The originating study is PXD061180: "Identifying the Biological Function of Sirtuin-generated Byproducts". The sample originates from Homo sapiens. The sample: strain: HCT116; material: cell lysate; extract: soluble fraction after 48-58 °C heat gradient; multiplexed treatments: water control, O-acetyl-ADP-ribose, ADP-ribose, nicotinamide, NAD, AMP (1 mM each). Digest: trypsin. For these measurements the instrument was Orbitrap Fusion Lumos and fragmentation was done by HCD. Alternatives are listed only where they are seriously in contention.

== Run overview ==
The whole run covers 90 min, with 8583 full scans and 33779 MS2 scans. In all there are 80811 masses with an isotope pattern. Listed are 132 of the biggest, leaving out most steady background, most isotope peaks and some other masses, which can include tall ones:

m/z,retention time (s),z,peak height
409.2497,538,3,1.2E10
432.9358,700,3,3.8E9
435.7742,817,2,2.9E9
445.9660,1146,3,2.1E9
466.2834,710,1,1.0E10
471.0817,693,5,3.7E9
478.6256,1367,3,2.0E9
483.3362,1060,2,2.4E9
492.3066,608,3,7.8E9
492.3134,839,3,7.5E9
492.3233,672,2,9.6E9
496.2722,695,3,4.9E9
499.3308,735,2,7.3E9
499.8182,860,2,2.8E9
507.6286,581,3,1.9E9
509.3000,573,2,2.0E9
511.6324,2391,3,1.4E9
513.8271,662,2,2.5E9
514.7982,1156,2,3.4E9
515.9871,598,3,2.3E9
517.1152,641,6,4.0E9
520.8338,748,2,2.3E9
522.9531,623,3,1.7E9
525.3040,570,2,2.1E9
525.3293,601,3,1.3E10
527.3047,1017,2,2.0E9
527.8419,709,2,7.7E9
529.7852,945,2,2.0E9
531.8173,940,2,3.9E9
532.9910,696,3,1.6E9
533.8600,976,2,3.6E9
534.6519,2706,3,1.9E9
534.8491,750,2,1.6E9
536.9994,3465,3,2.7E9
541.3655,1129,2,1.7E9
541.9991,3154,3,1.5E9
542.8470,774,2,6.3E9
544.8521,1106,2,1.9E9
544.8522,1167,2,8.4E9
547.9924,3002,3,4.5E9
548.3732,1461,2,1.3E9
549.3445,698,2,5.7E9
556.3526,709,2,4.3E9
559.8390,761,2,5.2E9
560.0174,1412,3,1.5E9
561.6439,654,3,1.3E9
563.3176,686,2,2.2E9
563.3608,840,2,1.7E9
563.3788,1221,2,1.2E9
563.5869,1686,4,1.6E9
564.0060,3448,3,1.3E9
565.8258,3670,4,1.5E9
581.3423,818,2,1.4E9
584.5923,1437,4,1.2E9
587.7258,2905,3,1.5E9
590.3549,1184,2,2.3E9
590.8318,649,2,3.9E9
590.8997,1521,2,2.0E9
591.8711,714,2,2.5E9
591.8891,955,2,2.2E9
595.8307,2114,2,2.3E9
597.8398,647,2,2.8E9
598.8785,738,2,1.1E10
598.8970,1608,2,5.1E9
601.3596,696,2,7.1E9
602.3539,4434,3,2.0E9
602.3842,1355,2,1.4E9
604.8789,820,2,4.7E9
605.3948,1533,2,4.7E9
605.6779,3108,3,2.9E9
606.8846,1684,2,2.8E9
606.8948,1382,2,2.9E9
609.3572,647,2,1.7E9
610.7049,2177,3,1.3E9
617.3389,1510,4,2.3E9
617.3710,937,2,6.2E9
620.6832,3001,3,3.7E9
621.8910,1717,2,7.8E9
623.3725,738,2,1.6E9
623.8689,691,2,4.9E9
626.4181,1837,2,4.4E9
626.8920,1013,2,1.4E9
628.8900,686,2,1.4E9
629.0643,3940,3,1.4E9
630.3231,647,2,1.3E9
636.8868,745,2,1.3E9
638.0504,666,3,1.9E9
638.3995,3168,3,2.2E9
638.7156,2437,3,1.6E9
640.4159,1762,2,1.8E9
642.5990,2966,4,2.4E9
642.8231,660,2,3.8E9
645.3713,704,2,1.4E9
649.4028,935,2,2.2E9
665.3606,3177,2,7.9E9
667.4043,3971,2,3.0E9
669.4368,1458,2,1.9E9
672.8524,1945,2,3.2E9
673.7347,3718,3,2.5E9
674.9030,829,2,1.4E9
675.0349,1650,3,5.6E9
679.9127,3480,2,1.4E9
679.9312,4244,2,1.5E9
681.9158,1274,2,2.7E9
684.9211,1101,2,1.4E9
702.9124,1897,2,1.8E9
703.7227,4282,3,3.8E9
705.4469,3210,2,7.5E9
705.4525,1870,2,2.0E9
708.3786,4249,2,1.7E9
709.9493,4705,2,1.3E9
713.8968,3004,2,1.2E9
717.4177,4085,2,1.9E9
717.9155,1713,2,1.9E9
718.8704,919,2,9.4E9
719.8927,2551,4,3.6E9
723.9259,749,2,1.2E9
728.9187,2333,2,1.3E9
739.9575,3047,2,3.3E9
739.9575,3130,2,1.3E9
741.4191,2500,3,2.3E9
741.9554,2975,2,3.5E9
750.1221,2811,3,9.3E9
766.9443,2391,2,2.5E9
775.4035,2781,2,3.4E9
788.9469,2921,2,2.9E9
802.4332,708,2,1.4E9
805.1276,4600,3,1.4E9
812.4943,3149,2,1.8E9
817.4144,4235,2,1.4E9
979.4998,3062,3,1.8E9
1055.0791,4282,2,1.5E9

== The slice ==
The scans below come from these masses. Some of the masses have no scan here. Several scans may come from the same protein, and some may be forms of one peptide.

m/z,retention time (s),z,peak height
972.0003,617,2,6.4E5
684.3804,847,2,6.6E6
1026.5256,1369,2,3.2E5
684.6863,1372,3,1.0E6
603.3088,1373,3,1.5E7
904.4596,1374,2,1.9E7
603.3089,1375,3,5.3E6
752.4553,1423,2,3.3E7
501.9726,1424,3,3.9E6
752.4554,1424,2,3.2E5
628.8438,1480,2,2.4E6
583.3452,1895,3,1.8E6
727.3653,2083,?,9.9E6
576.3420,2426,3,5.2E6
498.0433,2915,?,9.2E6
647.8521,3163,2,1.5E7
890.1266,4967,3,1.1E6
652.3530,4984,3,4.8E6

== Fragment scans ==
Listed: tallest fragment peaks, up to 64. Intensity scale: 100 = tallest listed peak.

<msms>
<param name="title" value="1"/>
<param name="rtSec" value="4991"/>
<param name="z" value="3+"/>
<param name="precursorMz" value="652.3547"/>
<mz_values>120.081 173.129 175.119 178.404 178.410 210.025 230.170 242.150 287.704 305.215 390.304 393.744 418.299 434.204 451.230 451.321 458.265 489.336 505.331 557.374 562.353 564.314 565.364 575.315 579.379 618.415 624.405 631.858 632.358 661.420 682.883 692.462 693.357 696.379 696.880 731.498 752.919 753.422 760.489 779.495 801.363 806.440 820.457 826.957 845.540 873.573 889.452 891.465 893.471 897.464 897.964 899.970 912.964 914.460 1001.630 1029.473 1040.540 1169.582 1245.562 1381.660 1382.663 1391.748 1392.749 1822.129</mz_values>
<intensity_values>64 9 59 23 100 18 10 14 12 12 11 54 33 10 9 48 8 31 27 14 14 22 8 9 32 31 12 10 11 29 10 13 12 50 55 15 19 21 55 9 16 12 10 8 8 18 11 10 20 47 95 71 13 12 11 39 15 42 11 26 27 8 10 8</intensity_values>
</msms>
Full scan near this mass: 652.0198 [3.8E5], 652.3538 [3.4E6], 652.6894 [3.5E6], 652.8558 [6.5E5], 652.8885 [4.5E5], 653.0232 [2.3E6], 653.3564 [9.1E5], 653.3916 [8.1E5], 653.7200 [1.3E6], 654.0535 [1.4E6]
Top hit: [TMTpro]-IRPDEFSLEIFER
Probability: 99%
Fragment ions: {"imm. F": 120.081, "y1": 175.119, "b2 2+": 287.704, "cleaved tag": 305.215, "a1": 390.304, "b4 2+": 393.744, "b1": 418.299, "y3-NH3": 434.204, "y3": 451.230, "b5 2+": 458.265, "b2-NH3": 557.374, "y4": 564.314, "b7 2+": 575.315, "b8 2+": 631.858, "b8 2+ iso1": 632.358, "y5": 693.357, "b9 2+": 696.379, "b9 2+ iso1": 696.880, "b10 2+": 752.919, "b10 2+ iso1": 753.422, "y6": 806.440, "y7": 893.471, "y8": 1040.540, "y9": 1169.582, "y11": 1381.660, "y11 iso1": 1382.663, "b9": 1391.748, "b9 iso1": 1392.749}

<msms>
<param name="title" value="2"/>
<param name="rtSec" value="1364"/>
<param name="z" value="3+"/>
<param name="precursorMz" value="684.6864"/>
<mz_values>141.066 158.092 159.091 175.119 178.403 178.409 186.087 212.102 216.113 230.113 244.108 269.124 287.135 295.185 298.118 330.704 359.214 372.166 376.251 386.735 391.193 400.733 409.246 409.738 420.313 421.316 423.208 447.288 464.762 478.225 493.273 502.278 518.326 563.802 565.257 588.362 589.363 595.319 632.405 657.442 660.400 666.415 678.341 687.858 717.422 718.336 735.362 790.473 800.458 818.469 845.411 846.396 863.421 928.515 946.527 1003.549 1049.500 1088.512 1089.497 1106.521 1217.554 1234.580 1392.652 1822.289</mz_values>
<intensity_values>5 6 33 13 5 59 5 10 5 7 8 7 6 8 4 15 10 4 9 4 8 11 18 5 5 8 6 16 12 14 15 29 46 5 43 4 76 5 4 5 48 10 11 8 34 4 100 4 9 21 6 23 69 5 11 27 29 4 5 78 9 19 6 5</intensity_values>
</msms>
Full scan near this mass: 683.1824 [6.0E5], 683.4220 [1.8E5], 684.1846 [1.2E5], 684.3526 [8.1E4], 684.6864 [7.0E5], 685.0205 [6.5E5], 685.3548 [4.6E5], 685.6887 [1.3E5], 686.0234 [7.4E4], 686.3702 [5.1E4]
Top hit: [TMTpro]-AAAAAGTQGWQGLSSSER
Probability: 99%
Fragment ions: {"y1-NH3": 158.092, "imm. W": 159.091, "y1": 175.119, "int(QG)": 186.087, "int(TQ-H2O)": 212.102, "int(GW-CO)": 216.113, "int(TQ)": 230.113, "int(GW)": 244.108, "y2-NH3": 287.135, "int(QGW)": 372.166, "b1": 376.251, "y3": 391.193, "y8-H2O 2+": 423.208, "b2": 447.288, "y4": 478.225, "b3": 518.326, "y5": 565.257, "b4": 589.363, "a5": 632.405, "b5": 660.400, "y6": 678.341, "b6": 717.422, "y7-NH3": 718.336, "y7": 735.362, "a7": 790.473, "b7-H2O": 800.458, "b7": 818.469, "y8-H2O": 845.411, "y8-NH3": 846.396, "y8": 863.421, "b8-H2O": 928.515, "b8": 946.527, "b9": 1003.549, "y9": 1049.500, "y10-H2O": 1088.512, "y10-NH3": 1089.497, "y10": 1106.521, "y11-NH3": 1217.554, "y11": 1234.580, "y13": 1392.652}

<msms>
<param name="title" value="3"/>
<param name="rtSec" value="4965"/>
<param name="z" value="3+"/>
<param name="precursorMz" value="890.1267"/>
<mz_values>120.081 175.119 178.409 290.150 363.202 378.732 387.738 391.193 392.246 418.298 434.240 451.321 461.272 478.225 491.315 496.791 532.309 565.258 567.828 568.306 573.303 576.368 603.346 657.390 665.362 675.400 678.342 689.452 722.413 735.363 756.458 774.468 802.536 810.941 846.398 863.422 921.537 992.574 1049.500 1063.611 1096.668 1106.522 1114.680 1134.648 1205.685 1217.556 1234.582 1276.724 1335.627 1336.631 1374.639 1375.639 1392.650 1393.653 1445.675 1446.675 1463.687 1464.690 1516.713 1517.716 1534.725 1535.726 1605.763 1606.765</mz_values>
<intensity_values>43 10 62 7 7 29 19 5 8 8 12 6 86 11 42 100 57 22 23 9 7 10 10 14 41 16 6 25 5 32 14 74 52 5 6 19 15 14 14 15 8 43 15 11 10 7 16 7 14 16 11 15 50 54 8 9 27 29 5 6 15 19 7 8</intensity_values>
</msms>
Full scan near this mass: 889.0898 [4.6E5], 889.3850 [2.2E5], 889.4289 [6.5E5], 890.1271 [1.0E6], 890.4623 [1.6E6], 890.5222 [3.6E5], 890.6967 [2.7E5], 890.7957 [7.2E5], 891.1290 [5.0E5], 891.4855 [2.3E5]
Against scan 2, the neutral mass is about 616.32 Da heavier. Shared peaks include that scan's y5, y6, y7, y8, y9, y10, y11 and y13. Moved by the same mass: scan 2's b1 to 992.574 (b7 here), b2 to 1063.611 (b8 here), b3 to 1134.648 (b9 here), b4 to 1205.685 (b10 here), b5 to 1276.724 (b11 here).
Top hit: [TMTpro]-SVPSVFAAAAAGTQGWQGLSSSER
Probability: 99%
Fragment ions: {"imm. F": 120.081, "y1": 175.119, "int(FAA)": 290.150, "y3": 391.193, "b1": 392.246, "y4": 478.225, "b2": 491.315, "y5": 565.258, "int(PSVFAA)": 573.303, "b4-H2O": 657.390, "b4": 675.400, "y6": 678.342, "y7": 735.363, "b5-H2O": 756.458, "b5": 774.468, "y8-NH3": 846.398, "y8": 863.422, "b6": 921.537, "b7": 992.574, "y9": 1049.500, "b8": 1063.611, "y10": 1106.522, "b9": 1134.648, "b10": 1205.685, "y11-NH3": 1217.556, "y11": 1234.582, "b11": 1276.724, "y12": 1335.627, "y12 iso1": 1336.631, "y13-H2O": 1374.639, "y13-H2O iso1": 1375.639, "y13": 1392.650, "y13 iso1": 1393.653, "y14-H2O": 1445.675, "y14-H2O iso1": 1446.675, "y14": 1463.687, "y14 iso1": 1464.690, "y15-H2O": 1516.713, "y15-H2O iso1": 1517.716, "y15": 1534.725, "y15 iso1": 1535.726, "y16": 1605.763, "y16 iso1": 1606.765}

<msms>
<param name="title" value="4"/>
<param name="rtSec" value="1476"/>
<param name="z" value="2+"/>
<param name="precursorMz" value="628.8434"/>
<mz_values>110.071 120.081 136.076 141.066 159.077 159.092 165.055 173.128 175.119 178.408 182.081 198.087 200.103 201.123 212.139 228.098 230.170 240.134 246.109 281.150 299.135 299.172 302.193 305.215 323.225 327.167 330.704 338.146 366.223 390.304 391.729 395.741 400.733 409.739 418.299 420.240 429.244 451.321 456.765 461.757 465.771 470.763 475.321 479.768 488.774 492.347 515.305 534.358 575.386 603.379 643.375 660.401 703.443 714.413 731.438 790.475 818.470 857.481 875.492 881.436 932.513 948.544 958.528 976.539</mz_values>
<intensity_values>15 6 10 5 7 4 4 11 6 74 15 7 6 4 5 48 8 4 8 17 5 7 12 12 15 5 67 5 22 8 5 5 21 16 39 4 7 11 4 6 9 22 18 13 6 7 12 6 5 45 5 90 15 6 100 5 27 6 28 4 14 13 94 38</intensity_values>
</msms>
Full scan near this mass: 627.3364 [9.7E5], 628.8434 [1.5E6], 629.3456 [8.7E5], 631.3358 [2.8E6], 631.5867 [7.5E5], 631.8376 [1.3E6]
Top hit: [TMTpro]-IGQGASGTVY
Probability: 99%
Fragment ions: {"imm. Y": 136.076, "int(AS-H2O)": 141.066, "int(AS)": 159.077, "int(TV-CO)": 173.128, "y1": 182.081, "int(TV)": 201.123, "int(SGT-H2O)": 228.098, "int(SGT)": 246.109, "y2": 281.150, "cleaved tag": 305.215, "a1": 390.304, "b1": 418.299, "b2": 475.321, "a3": 575.386, "b3": 603.379, "b4-NH3": 643.375, "b4": 660.401, "a5": 703.443, "b5-NH3": 714.413, "b5": 731.438, "a6": 790.475, "b6": 818.470, "b7-H2O": 857.481, "b7": 875.492, "a8": 948.544, "b8-H2O": 958.528, "b8": 976.539}

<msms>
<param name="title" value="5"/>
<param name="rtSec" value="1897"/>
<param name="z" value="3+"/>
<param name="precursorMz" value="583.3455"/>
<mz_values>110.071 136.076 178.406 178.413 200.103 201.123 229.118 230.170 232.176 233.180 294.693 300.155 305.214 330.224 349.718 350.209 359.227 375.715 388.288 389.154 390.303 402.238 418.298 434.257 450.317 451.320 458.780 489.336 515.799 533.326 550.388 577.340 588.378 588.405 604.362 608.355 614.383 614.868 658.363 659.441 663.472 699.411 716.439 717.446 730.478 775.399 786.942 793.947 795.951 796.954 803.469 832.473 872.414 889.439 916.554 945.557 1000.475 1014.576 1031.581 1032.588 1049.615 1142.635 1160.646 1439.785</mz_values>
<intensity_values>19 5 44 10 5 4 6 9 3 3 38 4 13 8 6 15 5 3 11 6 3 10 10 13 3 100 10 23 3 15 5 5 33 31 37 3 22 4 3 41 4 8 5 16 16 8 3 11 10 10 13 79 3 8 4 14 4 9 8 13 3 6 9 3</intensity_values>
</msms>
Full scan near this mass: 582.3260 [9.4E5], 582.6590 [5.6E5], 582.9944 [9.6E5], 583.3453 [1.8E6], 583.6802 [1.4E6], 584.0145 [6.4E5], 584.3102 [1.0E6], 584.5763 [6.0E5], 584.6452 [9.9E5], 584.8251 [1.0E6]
Top hit: [TMTpro]-EVALDLSQHK[TMTpro]
Probability: 99%
Fragment ions: {"imm. H": 110.071, "int(LS)": 201.123, "int(LD)": 229.118, "y2 2+": 294.693, "int(ALD)": 300.155, "cleaved tag": 305.214, "y3-NH3 2+": 350.209, "y4 2+": 402.238, "b1": 434.257, "y1": 451.320, "y5 2+": 458.780, "b2": 533.326, "parent-H2O 3+": 577.340, "y2": 588.378, "b3": 604.362, "y8 2+": 608.355, "y3-NH3": 699.411, "y3": 716.439, "b4": 717.446, "y4": 803.469, "b5": 832.473, "y5": 916.554, "b6": 945.557, "b7-H2O": 1014.576, "y6": 1031.581, "b7": 1032.588, "b8-H2O": 1142.635, "b8": 1160.646}

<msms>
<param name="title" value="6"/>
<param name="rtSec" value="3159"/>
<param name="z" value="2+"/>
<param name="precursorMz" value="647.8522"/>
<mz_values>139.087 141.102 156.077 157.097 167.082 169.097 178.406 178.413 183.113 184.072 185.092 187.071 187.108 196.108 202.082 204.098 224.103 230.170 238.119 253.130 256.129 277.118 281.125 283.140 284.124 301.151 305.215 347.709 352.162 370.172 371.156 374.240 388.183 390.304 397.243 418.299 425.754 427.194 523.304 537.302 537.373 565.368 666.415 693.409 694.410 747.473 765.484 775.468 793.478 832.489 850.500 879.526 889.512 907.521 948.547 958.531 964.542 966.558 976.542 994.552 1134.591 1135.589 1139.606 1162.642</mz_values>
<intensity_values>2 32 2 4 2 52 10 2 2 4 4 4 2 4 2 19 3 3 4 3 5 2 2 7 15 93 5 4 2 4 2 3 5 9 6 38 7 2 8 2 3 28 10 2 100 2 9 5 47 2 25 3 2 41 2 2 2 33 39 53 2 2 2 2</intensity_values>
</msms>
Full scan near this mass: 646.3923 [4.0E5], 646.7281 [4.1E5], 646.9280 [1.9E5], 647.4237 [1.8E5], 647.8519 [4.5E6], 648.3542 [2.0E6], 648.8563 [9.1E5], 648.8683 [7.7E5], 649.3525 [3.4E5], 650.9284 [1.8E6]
Top hit: [TMTpro]-LFEVGGSPAN
Probability: 99%
Fragment ions: {"int(PA-CO)": 141.102, "int(VG)": 157.097, "int(SP-H2O)": 167.082, "int(PA)": 169.097, "int(GGS-H2O)": 184.072, "int(SP)": 185.092, "y2-NH3": 187.071, "int(GGS)": 202.082, "y2": 204.098, "int(SPA-H2O)": 238.119, "int(SPA)": 256.129, "int(FE)": 277.118, "y3-H2O": 283.140, "y3-NH3": 284.124, "y3": 301.151, "cleaved tag": 305.215, "y4-H2O": 370.172, "y4-NH3": 371.156, "y4": 388.183, "a1": 390.304, "b1": 418.299, "y5-H2O": 427.194, "a2": 537.373, "b2": 565.368, "a3": 666.415, "b3": 694.410, "a4": 765.484, "b4-H2O": 775.468, "b4": 793.478, "b5-H2O": 832.489, "b5": 850.500, "a6": 879.526, "b6-H2O": 889.512, "b6": 907.521, "a7": 966.558, "b7-H2O": 976.542, "b7": 994.552, "b9": 1162.642}

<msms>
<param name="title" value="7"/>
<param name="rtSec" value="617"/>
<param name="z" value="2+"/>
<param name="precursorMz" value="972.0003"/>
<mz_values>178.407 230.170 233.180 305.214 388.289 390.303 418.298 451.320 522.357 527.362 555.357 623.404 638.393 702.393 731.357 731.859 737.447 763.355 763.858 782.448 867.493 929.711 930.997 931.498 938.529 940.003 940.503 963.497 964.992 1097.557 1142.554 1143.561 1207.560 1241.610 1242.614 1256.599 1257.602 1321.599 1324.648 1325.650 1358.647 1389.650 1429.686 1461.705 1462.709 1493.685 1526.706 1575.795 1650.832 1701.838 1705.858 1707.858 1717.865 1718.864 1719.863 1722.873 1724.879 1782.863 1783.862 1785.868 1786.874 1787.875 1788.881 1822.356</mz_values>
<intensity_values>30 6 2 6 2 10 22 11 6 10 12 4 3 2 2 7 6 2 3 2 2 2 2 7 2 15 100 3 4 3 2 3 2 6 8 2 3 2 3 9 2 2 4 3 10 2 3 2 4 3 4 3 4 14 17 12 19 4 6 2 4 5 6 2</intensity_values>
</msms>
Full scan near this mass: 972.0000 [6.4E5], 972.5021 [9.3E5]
Top hit: [TMTpro]-IHM[Oxidation]GSC[Carbamidomethyl]AENTAK[TMTpro]
Probability: 99%
Fragment ions: {"cleaved tag": 305.214, "a1": 390.303, "b1": 418.298, "y1": 451.320, "y2": 522.357, "a2": 527.362, "b2": 555.357, "y3": 623.404, "b3-CH4SO": 638.393, "b3": 702.393, "y11-CH4SO 2+": 731.357, "y4": 737.447, "y11 2+": 763.355, "y11 2+ iso1": 763.858, "b5-CH4SO": 782.448, "parent-CH4SO 2+": 940.003, "parent-NH3 2+": 963.497, "y7": 1097.557, "b8-CH4SO": 1142.554, "b8-CH4SO iso1": 1143.561, "y9": 1241.610, "y9 iso1": 1242.614, "b9-CH4SO": 1256.599, "b9-CH4SO iso1": 1257.602, "y10-CH4SO": 1324.648, "y11-CH4SO": 1461.705}

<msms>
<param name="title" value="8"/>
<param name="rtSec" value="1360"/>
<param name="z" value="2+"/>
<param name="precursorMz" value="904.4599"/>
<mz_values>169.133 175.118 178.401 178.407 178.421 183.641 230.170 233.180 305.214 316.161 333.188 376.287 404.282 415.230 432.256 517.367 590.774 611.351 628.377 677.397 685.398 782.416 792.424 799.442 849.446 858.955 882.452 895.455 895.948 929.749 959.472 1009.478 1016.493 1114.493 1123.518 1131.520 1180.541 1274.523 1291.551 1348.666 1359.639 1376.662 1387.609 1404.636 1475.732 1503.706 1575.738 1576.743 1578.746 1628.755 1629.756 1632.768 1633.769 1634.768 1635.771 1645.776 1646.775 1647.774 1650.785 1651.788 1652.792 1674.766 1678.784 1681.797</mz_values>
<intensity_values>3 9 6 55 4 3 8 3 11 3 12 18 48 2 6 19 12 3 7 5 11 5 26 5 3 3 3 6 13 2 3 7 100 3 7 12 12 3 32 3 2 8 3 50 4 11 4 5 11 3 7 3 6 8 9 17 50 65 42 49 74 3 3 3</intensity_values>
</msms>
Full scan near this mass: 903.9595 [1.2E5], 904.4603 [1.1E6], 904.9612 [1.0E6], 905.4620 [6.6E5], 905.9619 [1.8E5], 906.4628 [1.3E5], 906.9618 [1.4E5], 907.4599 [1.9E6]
Top hit: [TMTpro]-VIC[Carbamidomethyl]DGC[Carbamidomethyl]NGPVVGTR
Probability: 99%
Fragment ions: {"y1": 175.118, "cleaved tag": 305.214, "y3-NH3": 316.161, "y3": 333.188, "a1": 376.287, "b1": 404.282, "y4-NH3": 415.230, "y4": 432.256, "b2": 517.367, "y6-NH3": 611.351, "y6": 628.377, "b3": 677.397, "y7": 685.398, "y8-NH3": 782.416, "b4": 792.424, "y8": 799.442, "b5": 849.446, "parent-H2O 2+": 895.455, "parent-NH3 2+": 895.948, "y9": 959.472, "b6": 1009.478, "y10": 1016.493, "y11-NH3": 1114.493, "b7": 1123.518, "y11": 1131.520, "b8": 1180.541, "y12-NH3": 1274.523, "y12": 1291.551, "a10": 1348.666, "b10-NH3": 1359.639, "b10": 1376.662, "y13-NH3": 1387.609, "y13": 1404.636, "b11": 1475.732}

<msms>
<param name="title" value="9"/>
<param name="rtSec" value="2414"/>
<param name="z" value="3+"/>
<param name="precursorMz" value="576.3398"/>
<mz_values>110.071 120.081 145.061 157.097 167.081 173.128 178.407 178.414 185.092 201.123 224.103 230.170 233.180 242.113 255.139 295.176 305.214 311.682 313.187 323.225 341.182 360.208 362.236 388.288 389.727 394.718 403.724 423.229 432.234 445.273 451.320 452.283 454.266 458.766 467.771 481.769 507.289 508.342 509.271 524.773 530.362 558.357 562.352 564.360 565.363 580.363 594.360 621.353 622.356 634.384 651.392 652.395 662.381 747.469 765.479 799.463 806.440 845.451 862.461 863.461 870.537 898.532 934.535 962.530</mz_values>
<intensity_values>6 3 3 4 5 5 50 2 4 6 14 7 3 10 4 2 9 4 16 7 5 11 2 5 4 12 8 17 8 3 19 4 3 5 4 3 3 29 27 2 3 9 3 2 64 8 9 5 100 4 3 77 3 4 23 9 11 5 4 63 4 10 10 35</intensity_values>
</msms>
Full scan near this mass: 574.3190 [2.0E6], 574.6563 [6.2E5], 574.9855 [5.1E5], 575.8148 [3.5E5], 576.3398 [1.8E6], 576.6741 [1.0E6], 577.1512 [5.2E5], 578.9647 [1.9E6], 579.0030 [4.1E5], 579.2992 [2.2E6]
Top hit: [TMTpro]-GM[Oxidation]LPSGVLSGGK[TMTpro]
Probability: 99%
Fragment ions: {"int(SG)": 145.061, "int(GV)": 157.097, "int(PS-H2O)": 167.081, "int(LS-CO)": 173.128, "int(PS)": 185.092, "int(LS)": 201.123, "int(PSG-H2O)": 224.103, "int(PSG)": 242.113, "cleaved tag": 305.214, "int(PSGV)": 341.182, "b1": 362.236, "b2-CH4SO": 445.273, "y1": 451.320, "y7-H2O 2+": 452.283, "int(PSGVL)": 454.266, "y2": 508.342, "b2": 509.271, "b3-CH4SO": 558.357, "y3": 565.363, "a3": 594.360, "b3": 622.356, "y4-H2O": 634.384, "y4": 652.395, "y5-H2O": 747.469, "y5": 765.479, "b6-CH4SO": 799.463, "b5": 806.440, "b6-H2O": 845.451, "b6": 863.461, "b7-CH4SO": 898.532, "a7": 934.535, "b7": 962.530}

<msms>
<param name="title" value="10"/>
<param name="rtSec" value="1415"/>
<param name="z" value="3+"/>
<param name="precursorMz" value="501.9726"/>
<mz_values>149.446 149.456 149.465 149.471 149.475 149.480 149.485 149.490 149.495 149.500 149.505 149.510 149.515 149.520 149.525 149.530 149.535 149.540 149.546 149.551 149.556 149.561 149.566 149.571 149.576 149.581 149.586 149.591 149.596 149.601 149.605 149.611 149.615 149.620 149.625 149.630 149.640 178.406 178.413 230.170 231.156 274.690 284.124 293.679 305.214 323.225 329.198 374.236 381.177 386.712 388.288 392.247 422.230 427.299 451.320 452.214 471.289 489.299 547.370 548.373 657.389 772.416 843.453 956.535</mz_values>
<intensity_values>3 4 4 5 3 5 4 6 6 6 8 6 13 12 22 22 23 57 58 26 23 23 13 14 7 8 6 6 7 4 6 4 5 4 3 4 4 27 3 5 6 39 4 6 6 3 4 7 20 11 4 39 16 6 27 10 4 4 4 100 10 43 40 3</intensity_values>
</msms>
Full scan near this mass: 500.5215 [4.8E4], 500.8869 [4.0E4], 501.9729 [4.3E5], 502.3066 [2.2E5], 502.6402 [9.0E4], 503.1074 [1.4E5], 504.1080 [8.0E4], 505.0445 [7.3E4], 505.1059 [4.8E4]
Top hit: [TMTpro]-SPPADAIPK[TMTpro]
Probability: 99%
Fragment ions: {"y2 2+": 274.690, "int(PAD)": 284.124, "cleaved tag": 305.214, "int(PPAD)": 381.177, "b1": 392.247, "y1": 451.320, "int(PPADA)": 452.214, "b2-H2O": 471.289, "b2": 489.299, "y2": 548.373, "b4": 657.389, "b5": 772.416, "b6": 843.453, "b7": 956.535}

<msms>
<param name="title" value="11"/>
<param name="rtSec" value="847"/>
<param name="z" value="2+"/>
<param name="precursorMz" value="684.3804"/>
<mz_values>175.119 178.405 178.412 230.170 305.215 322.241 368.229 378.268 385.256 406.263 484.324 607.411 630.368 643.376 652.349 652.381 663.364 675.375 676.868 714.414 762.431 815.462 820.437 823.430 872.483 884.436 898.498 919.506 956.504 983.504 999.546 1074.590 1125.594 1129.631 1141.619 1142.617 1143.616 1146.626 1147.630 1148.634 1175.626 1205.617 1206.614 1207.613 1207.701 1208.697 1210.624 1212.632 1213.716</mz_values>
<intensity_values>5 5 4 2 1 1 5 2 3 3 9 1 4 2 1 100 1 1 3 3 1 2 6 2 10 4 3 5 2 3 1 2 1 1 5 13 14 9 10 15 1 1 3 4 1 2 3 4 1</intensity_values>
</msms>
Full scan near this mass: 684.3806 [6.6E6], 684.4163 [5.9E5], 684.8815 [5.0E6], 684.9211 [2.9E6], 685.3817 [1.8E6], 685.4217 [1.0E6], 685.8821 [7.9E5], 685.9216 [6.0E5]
Top hit: [TMTpro]-TM[Oxidation]TTEVPLR
Probability: 90%
Fragment ions: {"y1": 175.119, "cleaved tag": 305.215, "y3-NH3": 368.229, "a1": 378.268, "y3": 385.256, "b1": 406.263, "y4": 484.324, "parent-CH4SO 2+": 652.381, "parent-H2O 2+": 675.375, "y6": 714.414, "y7": 815.462, "b5-CH4SO": 820.437, "b5": 884.436, "y8-CH4SO": 898.498, "b6-CH4SO": 919.506, "b6": 983.504, "b8-H2O": 1175.626}

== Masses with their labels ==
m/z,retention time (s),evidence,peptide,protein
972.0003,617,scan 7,[TMTpro]-IHM[Oxidation]GSC[Carbamidomethyl]AENTAK[TMTpro],ACAT1
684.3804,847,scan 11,[TMTpro]-TM[Oxidation]TTEVPLR,PLCB3
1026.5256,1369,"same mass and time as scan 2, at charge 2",[TMTpro]-AAAAAGTQGWQGLSSSER,AMOTL2
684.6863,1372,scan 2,[TMTpro]-AAAAAGTQGWQGLSSSER,AMOTL2
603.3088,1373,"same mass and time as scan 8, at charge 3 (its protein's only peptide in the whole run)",[TMTpro]-VIC[Carbamidomethyl]DGC[Carbamidomethyl]NGPVVGTR,SQSTM1 (rests on one peptide)
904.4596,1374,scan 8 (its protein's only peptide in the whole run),[TMTpro]-VIC[Carbamidomethyl]DGC[Carbamidomethyl]NGPVVGTR,SQSTM1 (rests on one peptide)
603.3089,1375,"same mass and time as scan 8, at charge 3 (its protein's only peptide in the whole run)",[TMTpro]-VIC[Carbamidomethyl]DGC[Carbamidomethyl]NGPVVGTR,SQSTM1 (rests on one peptide)
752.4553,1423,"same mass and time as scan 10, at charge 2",[TMTpro]-SPPADAIPK[TMTpro],RCC1
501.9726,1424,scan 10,[TMTpro]-SPPADAIPK[TMTpro],RCC1
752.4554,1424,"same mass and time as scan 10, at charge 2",[TMTpro]-SPPADAIPK[TMTpro],RCC1
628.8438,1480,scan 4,[TMTpro]-IGQGASGTVY,PAK1 (or a close relative)
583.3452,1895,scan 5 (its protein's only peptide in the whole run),[TMTpro]-EVALDLSQHK[TMTpro],QSOX1 (rests on one peptide)
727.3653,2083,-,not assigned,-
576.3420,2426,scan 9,[TMTpro]-GM[Oxidation]LPSGVLSGGK[TMTpro],PPP3CA
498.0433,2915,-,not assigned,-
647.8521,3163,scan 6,[TMTpro]-LFEVGGSPAN,PPP3CA (or a close relative)
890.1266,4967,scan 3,[TMTpro]-SVPSVFAAAAAGTQGWQGLSSSER,AMOTL2
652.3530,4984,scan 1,[TMTpro]-IRPDEFSLEIFER,PLCB3

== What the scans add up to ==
- Scans 1 and 11: 2 peptides of 1-phosphatidylinositol 4,5-bisphosphate phosphodiesterase beta-3 (PLCB3, Q01970). These scans cover residues 203-215 and 382-390 of its 1234 residues.
- Scans 2 and 3: 2 peptides of Angiomotin-like protein 2 (AMOTL2, Q9Y2J4). These scans cover residues 667-690 of its 779 residues.
- Scans 6 and 9: 2 peptides of Protein phosphatase 3 catalytic subunit alpha (PPP3CA, Q08209). These scans cover residues 101-110 and 430-441 of its 521 residues. 1 of the peptides could also come from a close relative.